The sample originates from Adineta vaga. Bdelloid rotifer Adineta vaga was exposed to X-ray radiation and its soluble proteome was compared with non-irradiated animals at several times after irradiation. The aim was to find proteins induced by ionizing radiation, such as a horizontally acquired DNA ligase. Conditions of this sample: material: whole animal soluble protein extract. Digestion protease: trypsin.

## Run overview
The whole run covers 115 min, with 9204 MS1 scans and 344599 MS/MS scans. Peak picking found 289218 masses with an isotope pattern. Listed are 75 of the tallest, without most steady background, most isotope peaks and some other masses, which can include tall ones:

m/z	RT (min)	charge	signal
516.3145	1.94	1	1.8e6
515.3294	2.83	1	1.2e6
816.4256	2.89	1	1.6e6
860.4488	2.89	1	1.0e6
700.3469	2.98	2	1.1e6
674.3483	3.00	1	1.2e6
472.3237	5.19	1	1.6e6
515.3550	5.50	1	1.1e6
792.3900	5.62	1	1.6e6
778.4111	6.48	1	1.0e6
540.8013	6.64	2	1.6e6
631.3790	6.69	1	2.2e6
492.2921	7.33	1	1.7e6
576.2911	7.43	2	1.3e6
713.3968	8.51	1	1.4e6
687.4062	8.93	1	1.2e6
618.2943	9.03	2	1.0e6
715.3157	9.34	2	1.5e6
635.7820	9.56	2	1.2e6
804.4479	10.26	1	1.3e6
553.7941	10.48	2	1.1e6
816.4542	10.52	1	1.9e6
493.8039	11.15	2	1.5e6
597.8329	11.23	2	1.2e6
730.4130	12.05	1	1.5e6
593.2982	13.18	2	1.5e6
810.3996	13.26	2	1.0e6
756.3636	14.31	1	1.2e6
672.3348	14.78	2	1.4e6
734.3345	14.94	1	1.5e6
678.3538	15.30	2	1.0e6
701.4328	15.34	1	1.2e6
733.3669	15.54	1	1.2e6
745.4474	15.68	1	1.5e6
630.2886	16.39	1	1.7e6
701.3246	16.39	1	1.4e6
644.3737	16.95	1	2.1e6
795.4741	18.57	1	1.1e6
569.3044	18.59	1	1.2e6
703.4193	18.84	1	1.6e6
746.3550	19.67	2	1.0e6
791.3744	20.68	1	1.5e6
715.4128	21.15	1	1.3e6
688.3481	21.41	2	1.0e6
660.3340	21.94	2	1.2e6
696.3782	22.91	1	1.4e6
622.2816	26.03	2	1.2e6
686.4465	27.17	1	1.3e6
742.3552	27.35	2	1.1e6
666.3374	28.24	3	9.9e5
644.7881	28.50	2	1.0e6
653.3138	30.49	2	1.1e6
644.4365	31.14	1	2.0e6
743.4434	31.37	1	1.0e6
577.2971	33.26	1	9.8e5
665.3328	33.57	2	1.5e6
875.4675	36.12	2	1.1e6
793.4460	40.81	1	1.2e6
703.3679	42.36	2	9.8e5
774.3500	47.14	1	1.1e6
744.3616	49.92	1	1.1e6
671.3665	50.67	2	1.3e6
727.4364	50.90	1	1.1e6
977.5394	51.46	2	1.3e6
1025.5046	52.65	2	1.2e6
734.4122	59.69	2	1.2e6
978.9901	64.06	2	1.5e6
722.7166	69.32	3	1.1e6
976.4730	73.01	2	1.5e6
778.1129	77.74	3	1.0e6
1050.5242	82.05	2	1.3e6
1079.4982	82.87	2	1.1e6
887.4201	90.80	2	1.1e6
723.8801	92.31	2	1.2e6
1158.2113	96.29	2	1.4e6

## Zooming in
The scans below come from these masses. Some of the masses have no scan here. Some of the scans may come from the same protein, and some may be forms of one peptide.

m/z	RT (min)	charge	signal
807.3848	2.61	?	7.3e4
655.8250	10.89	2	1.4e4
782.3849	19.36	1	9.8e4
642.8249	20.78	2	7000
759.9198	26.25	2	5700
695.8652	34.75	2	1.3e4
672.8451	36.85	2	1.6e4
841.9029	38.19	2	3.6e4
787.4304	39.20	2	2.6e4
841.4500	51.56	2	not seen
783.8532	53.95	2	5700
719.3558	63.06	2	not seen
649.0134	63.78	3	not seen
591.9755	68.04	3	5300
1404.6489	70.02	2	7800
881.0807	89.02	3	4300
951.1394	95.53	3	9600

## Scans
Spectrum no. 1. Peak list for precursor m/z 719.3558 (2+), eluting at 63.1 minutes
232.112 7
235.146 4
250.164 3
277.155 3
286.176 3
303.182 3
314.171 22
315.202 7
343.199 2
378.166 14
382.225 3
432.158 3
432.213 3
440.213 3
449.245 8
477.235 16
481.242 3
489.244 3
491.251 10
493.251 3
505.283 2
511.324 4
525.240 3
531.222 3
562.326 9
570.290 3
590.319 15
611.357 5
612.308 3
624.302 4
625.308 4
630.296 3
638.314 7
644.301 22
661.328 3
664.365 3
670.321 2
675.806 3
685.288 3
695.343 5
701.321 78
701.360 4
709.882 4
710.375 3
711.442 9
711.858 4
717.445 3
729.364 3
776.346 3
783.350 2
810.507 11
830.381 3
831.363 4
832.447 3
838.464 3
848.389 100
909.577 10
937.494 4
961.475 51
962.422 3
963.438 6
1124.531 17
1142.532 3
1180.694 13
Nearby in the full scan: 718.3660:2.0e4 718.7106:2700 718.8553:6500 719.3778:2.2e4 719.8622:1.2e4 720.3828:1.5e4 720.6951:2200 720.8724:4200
Peak assignments:
m/z 277.155: internal YI
m/z 286.176: a3
m/z 303.182: y3
m/z 314.171: b3
m/z 378.166: internal DVY
m/z 477.235: b4
m/z 481.242: y9++
m/z 491.251: internal DVYI
m/z 562.326: a5
m/z 590.319: b5
m/z 612.308: y11++
m/z 644.301: y6
m/z 701.321: y7
m/z 830.381: y8-H2O
m/z 831.363: y8-NH3
m/z 848.389: y8
m/z 961.475: y9
m/z 1124.531: y10
Sequences that fit: {"VDVYIFGPEDGAR": 0.99}
Protein: Ig-like domain-containing protein (EDS130_LOCUS9527, A0A813ZAP8, Adineta ricciae) (or a close relative)

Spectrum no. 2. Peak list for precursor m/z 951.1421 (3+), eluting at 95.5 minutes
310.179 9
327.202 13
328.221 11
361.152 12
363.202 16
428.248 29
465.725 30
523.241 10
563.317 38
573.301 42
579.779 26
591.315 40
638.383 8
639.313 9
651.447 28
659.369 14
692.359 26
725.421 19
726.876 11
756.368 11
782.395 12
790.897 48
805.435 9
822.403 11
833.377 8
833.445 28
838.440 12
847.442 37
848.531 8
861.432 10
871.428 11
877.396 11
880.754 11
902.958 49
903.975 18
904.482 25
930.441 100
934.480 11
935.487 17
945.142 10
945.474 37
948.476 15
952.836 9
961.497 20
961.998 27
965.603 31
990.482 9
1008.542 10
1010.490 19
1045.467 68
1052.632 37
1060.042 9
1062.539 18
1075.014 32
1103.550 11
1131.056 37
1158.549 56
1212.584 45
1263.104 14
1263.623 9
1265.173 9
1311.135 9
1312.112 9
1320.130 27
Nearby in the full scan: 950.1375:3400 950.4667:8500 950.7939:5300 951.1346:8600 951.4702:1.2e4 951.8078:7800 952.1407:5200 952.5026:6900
Peak assignments: -
Sequences that fit: unknown

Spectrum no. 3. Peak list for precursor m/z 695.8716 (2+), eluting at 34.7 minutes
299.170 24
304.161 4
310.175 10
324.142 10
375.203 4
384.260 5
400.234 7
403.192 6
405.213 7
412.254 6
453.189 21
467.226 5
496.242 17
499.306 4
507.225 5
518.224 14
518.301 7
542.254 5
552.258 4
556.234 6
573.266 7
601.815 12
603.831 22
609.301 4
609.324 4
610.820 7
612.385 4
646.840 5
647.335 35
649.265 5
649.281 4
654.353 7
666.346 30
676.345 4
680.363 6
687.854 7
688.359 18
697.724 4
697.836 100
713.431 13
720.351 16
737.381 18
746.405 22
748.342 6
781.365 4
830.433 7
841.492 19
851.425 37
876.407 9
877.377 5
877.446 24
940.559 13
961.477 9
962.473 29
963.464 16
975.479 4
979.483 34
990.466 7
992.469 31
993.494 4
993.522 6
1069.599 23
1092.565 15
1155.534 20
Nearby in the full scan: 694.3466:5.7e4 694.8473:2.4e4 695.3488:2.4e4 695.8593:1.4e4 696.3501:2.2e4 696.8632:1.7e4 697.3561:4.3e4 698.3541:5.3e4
Peak assignments:
m/z 299.170: b3
m/z 310.175: y2
m/z 384.260: a4
m/z 412.254: b4
m/z 496.242: y4
m/z 601.815: y11-H2O++
m/z 609.324: y5
m/z 610.820: y11++
m/z 654.353: b6
m/z 666.346: y6
m/z 720.351: y7-NH3
m/z 737.381: y7
m/z 851.425: y8
m/z 961.477: y9-H2O
m/z 979.483: y9
m/z 1092.565: y10
Sequences that fit: {"VAQIQNAGLGEYK": 0.99}
Protein: Pre-mRNA-splicing factor ISY1 homolog (XAT740_LOCUS23357, A0A814VZ92, Adineta ricciae)

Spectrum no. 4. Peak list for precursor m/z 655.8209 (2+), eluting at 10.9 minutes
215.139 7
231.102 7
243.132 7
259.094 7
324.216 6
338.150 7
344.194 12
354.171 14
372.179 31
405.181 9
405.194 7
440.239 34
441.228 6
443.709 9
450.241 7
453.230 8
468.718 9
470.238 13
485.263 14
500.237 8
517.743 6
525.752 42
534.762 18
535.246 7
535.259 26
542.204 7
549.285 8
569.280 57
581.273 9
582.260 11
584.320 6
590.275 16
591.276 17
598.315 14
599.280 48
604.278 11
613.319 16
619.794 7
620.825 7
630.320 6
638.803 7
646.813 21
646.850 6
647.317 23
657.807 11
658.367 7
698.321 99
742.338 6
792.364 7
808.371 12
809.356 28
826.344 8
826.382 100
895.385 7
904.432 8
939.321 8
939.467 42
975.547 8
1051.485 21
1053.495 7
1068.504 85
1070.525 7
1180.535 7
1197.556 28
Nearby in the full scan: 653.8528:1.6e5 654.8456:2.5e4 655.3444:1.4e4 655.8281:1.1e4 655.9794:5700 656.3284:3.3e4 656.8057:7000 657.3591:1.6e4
Peak assignments: -
Sequences that fit: unknown

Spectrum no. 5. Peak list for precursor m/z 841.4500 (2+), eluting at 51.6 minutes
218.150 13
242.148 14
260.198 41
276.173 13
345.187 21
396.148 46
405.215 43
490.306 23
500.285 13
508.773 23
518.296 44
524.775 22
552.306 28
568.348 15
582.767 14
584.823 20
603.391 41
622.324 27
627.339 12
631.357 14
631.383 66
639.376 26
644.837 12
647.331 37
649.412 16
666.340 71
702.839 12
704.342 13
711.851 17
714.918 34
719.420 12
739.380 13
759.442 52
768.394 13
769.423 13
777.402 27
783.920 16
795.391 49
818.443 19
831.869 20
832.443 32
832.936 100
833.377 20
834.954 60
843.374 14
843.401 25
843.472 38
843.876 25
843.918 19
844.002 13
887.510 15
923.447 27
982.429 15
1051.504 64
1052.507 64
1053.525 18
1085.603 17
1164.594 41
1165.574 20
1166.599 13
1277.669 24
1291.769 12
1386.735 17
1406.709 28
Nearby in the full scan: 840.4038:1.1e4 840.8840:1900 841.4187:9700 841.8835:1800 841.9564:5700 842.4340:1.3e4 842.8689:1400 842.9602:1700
Peak assignments:
m/z 260.198: y2
m/z 276.173: b2
m/z 405.215: b3
m/z 490.306: a4
m/z 500.285: b4-H2O
m/z 508.773: b8++
m/z 518.296: b4
m/z 552.306: y4
m/z 603.391: a5
m/z 631.383: b5
m/z 647.331: b10++
m/z 666.340: y5
m/z 702.839: b11-H2O++
m/z 711.851: b11++
m/z 759.442: b6
m/z 768.394: b12++
m/z 777.402: y12++
m/z 795.391: y6
m/z 832.443: prec-H2O++
m/z 832.936: prec-NH3++
m/z 887.510: b7
m/z 923.447: y7
m/z 1051.504: y8
m/z 1052.507: y8 isotope
m/z 1164.594: y9
m/z 1277.669: y10
m/z 1406.709: y11
Sequences that fit: {"KFELLQQENYELK": 0.99}
Protein: FYVE-type domain-containing protein (IZO911_LOCUS15215, A0A814DG01, Adineta steineri)

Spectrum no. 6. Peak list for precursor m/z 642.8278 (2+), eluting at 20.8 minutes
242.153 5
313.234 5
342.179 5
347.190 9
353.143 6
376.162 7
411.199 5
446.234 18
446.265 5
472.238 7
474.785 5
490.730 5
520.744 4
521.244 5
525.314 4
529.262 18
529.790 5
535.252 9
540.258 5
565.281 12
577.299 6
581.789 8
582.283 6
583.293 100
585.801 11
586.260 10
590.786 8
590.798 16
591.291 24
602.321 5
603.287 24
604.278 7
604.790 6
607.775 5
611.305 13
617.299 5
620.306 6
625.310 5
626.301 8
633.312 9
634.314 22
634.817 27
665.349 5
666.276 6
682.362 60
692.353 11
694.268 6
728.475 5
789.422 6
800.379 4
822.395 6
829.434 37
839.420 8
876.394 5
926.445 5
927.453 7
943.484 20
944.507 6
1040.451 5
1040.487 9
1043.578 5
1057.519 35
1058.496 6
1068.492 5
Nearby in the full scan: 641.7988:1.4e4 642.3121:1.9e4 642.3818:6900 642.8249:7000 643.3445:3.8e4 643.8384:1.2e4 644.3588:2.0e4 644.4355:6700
Peak assignments:
m/z 342.179: b3
m/z 376.162: internal NNF
m/z 411.199: b7-H2O++
m/z 446.234: y4
m/z 472.238: y8++
m/z 520.744: y9-NH3++
m/z 521.244: y9-NH3++ isotope
m/z 529.262: y9++
m/z 565.281: y5-H2O
m/z 577.299: y10-NH3++
m/z 583.293: y5
m/z 585.801: y10++
m/z 586.260: b5-NH3
m/z 603.287: b5
m/z 634.314: prec-NH3++
m/z 634.817: prec-NH3++ isotope
m/z 682.362: y6
m/z 822.395: b7-NH3
m/z 829.434: y7
m/z 839.420: b7
m/z 926.445: b8
m/z 943.484: y8
m/z 1040.487: y9-NH3
m/z 1057.519: y9
Sequences that fit: {"NLNNFVHSSPR": 0.99}
Protein: Dystrophin (VCS650_LOCUS14785, A0A814GVR9, Adineta steineri)

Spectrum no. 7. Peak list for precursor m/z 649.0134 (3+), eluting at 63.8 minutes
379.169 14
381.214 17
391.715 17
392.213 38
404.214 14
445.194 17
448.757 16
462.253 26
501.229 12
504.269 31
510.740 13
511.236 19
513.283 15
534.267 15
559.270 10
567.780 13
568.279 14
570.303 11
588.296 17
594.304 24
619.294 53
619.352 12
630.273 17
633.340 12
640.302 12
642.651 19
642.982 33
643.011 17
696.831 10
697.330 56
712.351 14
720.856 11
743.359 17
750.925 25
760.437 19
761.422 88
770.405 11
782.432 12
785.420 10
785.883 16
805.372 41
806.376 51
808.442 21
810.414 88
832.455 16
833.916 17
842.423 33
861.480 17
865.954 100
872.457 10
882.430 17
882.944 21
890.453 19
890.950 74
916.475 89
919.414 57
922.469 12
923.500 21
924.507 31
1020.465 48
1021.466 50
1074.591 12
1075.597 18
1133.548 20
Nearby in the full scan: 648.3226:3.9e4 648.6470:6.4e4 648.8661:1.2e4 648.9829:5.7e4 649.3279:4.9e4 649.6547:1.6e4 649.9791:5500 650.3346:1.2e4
Peak assignments: -
Sequences that fit: not identified

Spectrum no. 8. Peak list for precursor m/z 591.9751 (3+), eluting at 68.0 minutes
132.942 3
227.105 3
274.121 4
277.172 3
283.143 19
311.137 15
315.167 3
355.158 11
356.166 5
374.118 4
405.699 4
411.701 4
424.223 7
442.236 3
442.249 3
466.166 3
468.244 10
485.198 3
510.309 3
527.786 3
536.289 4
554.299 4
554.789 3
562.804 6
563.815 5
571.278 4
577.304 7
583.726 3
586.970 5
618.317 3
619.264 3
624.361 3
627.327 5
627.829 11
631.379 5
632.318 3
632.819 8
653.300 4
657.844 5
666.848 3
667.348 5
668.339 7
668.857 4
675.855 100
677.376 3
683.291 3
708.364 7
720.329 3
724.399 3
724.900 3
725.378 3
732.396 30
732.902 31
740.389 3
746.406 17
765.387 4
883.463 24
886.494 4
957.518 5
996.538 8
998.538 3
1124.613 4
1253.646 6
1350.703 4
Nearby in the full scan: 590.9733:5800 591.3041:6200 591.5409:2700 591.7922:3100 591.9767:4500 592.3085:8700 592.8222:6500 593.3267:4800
Peak assignments: -
Sequences that fit: no reliable match

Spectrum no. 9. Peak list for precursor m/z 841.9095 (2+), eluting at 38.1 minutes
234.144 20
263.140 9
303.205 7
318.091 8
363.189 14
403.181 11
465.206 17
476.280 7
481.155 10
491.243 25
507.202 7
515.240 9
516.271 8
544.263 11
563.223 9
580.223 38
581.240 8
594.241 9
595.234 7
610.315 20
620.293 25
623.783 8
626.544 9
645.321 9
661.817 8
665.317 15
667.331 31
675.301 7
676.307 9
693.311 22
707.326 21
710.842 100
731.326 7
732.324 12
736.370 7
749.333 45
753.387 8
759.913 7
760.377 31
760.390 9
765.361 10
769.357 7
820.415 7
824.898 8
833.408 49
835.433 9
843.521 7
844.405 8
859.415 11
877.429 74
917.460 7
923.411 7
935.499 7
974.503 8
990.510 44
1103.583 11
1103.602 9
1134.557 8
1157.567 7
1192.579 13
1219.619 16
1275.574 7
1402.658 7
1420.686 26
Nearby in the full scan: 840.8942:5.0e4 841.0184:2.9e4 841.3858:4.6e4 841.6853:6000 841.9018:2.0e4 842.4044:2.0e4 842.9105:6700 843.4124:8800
Peak assignments:
m/z 234.144: y2
m/z 263.140: b2
m/z 363.189: y3
m/z 465.206: b4
m/z 491.243: y4
m/z 580.223: b5
m/z 620.293: y5
m/z 665.317: a6
m/z 667.331: y11++
m/z 675.301: b6-H2O
m/z 693.311: b6
m/z 710.842: y12++
m/z 731.326: y6-H2O
m/z 749.333: y6
m/z 760.377: y13++
m/z 833.408: prec-NH3++
m/z 859.415: y7-H2O
m/z 877.429: y7
m/z 917.460: b8-NH3
m/z 990.510: y8
m/z 1103.602: y9
m/z 1192.579: b10
m/z 1402.658: y12-H2O
m/z 1420.686: y12
Sequences that fit: {"YVSDDLLKEEQESK": 0.99}
Protein: Pre-mRNA-splicing factor ISY1 homolog (XAT740_LOCUS23357, A0A814VZ92, Adineta ricciae)

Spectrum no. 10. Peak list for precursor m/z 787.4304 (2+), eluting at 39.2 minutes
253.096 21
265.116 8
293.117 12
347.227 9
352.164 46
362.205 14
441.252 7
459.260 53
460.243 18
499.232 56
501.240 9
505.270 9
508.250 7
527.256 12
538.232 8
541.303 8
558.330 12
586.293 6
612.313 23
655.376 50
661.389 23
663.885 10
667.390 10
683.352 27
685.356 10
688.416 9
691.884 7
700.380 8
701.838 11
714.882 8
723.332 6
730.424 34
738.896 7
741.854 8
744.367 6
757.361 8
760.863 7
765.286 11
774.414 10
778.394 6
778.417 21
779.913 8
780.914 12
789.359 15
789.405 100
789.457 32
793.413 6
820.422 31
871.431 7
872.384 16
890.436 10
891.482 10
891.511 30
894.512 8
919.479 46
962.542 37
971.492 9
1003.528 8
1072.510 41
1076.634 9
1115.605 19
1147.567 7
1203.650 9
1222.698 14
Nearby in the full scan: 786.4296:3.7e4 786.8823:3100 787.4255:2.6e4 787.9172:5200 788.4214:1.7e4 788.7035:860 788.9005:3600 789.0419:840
Peak assignments:
m/z 253.096: b2
m/z 352.164: b3
m/z 362.205: y3
m/z 441.252: y4-H2O
m/z 459.260: y4
m/z 460.243: b8++
m/z 499.232: b4
m/z 541.303: y5-NH3
m/z 558.330: y5
m/z 612.313: b5
m/z 655.376: y6
m/z 661.389: y12++
m/z 683.352: b6
m/z 778.417: prec-H2O++
m/z 820.422: b7
m/z 891.482: a8
m/z 891.511: y8
m/z 919.479: b8
m/z 962.542: y9
m/z 1115.605: b10
m/z 1222.698: y11
Sequences that fit: {"DHVFIAHVPVPSQK": 0.99}
Protein: Pre-mRNA-splicing factor ISY1 homolog (XAT740_LOCUS23357, A0A814VZ92, Adineta ricciae)

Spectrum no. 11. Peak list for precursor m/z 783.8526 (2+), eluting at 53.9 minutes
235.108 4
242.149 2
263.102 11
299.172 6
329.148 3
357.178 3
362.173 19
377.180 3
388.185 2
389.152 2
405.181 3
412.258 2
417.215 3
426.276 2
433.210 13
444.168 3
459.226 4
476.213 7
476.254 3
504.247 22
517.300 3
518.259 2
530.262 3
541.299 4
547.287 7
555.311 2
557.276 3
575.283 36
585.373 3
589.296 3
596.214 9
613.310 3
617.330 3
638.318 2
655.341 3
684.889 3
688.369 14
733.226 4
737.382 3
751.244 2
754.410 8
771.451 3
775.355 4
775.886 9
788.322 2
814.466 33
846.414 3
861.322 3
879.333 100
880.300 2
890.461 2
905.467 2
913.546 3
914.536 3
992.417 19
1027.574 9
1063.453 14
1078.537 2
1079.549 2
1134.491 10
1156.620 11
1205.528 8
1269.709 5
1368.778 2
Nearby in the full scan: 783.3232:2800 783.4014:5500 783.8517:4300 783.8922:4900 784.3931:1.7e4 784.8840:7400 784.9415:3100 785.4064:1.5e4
Peak assignments:
m/z 235.108: a2
m/z 242.149: internal VAA
m/z 263.102: b2
m/z 362.173: b3
m/z 433.210: b4
m/z 504.247: b5
m/z 547.287: a6
m/z 557.276: b6-H2O
m/z 575.283: b6
m/z 596.214: y4
m/z 688.369: b7
m/z 733.226: internal PGEC(cam)C(cam)E
m/z 861.322: y7-H2O
m/z 879.333: y7
m/z 992.417: y8
m/z 1063.453: y9
m/z 1134.491: y10
m/z 1205.528: y11
Sequences that fit: {"DFVAAALPGEC(cam)C(cam)EK": 0.99}
Protein: Ig-like domain-containing protein (EDS130_LOCUS9527, A0A813ZAP8, Adineta ricciae)

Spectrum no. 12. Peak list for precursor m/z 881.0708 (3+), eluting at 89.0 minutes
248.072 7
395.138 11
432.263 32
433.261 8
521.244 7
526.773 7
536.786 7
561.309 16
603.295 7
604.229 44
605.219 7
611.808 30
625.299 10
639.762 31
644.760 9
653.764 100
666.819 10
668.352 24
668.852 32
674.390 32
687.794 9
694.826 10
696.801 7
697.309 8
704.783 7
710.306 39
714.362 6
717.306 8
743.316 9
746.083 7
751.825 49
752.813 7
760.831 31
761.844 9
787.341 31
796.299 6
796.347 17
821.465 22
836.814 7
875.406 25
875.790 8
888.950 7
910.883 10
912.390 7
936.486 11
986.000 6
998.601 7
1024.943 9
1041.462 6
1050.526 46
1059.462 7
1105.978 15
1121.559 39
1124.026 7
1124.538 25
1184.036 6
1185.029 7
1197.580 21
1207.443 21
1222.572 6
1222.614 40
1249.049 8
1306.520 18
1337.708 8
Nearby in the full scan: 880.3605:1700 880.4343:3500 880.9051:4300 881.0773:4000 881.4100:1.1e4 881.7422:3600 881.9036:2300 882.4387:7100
Peak assignments:
m/z 248.072: b2
m/z 395.138: b3
m/z 432.263: y3
m/z 561.309: y4
m/z 603.295: y10-NH3++
m/z 604.229: b10++
m/z 611.808: y10++
m/z 644.760: b11-H2O++
m/z 653.764: b11++
m/z 668.352: y11++
m/z 668.852: y11++ isotope
m/z 674.390: y5
m/z 710.306: b12++
m/z 751.825: b13-H2O++
m/z 760.831: b13++
m/z 787.341: b14-H2O++
m/z 796.347: b14++
m/z 821.465: y6
m/z 875.406: prec-NH3+++
m/z 910.883: b16++
m/z 936.486: y7
m/z 1050.526: y8
m/z 1121.559: y9
m/z 1197.580: y20++
m/z 1207.443: b10
m/z 1222.614: y10
m/z 1306.520: b11
Sequences that fit: {"SC(cam)FDYAHNPDVITANDFLEWVK": 0.99}
Protein: Dystrophin (VCS650_LOCUS14785, A0A814GVR9, Adineta steineri)

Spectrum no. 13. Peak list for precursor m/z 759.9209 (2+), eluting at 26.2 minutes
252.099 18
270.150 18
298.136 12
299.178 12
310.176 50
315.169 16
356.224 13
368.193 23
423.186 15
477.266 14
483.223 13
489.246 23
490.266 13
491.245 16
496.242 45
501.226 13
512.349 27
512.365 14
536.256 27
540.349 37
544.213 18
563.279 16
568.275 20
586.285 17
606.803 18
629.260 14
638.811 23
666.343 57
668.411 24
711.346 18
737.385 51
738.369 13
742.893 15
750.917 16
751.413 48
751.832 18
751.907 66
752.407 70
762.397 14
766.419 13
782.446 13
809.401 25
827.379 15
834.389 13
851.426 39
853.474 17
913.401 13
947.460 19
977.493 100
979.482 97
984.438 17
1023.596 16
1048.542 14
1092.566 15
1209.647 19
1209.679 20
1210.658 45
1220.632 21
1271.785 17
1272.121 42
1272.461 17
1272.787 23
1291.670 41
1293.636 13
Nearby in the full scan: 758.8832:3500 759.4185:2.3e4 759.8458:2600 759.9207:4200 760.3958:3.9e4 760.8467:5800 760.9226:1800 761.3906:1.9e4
Against scan 3, this peptide measures about 128.10 Da heavier. Shared peaks include scan 3's y2, y4, y6, y7, y8, y9 and y10. Moved by the same mass: that scan's b4 to 540.349 (b5 here), b6 to 782.446 (b7 here).
Peak assignments:
m/z 310.176: y2
m/z 496.242: y4
m/z 540.349: b5
m/z 666.343: y6
m/z 668.411: b6
m/z 737.385: y7
m/z 750.917: prec-H2O++
m/z 751.413: prec-NH3++
m/z 782.446: b7
m/z 834.389: y8-NH3
m/z 851.426: y8
m/z 853.474: b8
m/z 979.482: y9
m/z 1023.596: b10
m/z 1092.566: y10
m/z 1209.647: b12
m/z 1220.632: y11
m/z 1291.670: y12
Sequences that fit: {"KVAQIQNAGLGEYK": 0.99}
Protein: Pre-mRNA-splicing factor ISY1 homolog (XAT740_LOCUS23357, A0A814VZ92, Adineta ricciae)

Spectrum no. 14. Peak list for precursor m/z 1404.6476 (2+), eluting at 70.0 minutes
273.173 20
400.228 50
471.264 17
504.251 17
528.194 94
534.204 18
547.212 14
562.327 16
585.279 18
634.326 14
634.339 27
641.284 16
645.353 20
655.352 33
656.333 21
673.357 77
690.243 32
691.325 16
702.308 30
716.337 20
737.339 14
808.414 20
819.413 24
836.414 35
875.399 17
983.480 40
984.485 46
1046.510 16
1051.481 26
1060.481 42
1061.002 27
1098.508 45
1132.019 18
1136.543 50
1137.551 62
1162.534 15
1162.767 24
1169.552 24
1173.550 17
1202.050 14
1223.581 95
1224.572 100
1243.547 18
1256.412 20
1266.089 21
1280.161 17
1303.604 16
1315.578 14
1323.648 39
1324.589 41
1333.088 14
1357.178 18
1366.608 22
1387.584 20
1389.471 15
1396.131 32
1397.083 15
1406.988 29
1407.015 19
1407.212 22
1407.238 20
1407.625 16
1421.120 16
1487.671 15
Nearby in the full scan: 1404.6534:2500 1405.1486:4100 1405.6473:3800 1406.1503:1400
Peak assignments: -
Sequences that fit: none found

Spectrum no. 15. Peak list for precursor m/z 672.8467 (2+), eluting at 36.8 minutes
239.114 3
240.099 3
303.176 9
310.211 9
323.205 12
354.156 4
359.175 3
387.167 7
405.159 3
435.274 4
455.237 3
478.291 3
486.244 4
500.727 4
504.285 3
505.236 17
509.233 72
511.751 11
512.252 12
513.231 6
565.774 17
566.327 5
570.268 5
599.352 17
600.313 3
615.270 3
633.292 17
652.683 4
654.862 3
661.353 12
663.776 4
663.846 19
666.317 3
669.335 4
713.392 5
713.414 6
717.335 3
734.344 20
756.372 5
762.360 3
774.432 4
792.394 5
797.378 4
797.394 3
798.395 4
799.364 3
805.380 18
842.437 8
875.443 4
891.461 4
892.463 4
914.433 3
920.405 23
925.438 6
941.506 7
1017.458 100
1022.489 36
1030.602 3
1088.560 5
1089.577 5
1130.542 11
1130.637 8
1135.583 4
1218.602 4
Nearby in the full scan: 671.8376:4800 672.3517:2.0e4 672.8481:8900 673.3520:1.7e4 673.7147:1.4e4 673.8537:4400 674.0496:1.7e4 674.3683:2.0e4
Peak assignments:
m/z 303.176: y3
m/z 310.211: b3-H2O
m/z 505.236: y5
m/z 509.233: y10++
m/z 513.231: internal PDATQ
m/z 565.774: y11++
m/z 633.292: y6
m/z 734.344: y7
m/z 805.380: y8
m/z 920.405: y9
m/z 1017.458: y10
m/z 1130.542: y11
Sequences that fit: {"LTIPDATQSDAGR": 0.98}
Protein: Ig-like domain-containing protein (EDS130_LOCUS9527, A0A813ZAP8, Adineta ricciae)

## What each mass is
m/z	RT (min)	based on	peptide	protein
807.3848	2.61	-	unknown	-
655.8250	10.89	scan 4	unknown	-
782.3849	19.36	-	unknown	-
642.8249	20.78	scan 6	NLNNFVHSSPR	Dystrophin (A0A814GVR9)
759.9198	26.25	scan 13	KVAQIQNAGLGEYK	Pre-mRNA-splicing factor ISY1 homolog (A0A814VZ92)
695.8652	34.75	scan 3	VAQIQNAGLGEYK	Pre-mRNA-splicing factor ISY1 homolog (A0A814VZ92)
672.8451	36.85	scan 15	LTIPDATQSDAGR	Ig-like domain-containing protein (A0A813ZAP8)
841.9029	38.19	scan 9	YVSDDLLKEEQESK	Pre-mRNA-splicing factor ISY1 homolog (A0A814VZ92)
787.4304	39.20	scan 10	DHVFIAHVPVPSQK	Pre-mRNA-splicing factor ISY1 homolog (A0A814VZ92)
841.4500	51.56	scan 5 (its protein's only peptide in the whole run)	KFELLQQENYELK	FYVE-type domain-containing protein (A0A814DG01) (rests on one peptide)
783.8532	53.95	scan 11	DFVAAALPGEC(cam)C(cam)EK	Ig-like domain-containing protein (A0A813ZAP8)
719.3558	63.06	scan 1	VDVYIFGPEDGAR	Ig-like domain-containing protein (A0A813ZAP8) (or a close relative)
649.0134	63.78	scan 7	unknown	-
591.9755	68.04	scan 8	unknown	-
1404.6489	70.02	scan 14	unknown	-
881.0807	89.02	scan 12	SC(cam)FDYAHNPDVITANDFLEWVK	Dystrophin (A0A814GVR9)
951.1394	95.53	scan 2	unknown	-

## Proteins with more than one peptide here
- Scans 1, 11 and 15: 3 peptides of Ig-like domain-containing protein (EDS130_LOCUS9527, A0A813ZAP8, Adineta ricciae). These scans cover residues 65-78, 124-136 and 187-199 of its 344 residues. 1 of the peptides could also come from a close relative.
- Scans 3, 9, 10 and 13: 4 peptides of Pre-mRNA-splicing factor ISY1 homolog (XAT740_LOCUS23357, A0A814VZ92, Adineta ricciae). These scans cover residues 58-71, 233-246 and 264-277 of its 282 residues.
- Scans 6 and 12: 2 peptides of Dystrophin (VCS650_LOCUS14785, A0A814GVR9, Adineta steineri). These scans cover residues 1174-1195 and 1362-1372 of its 1586 residues.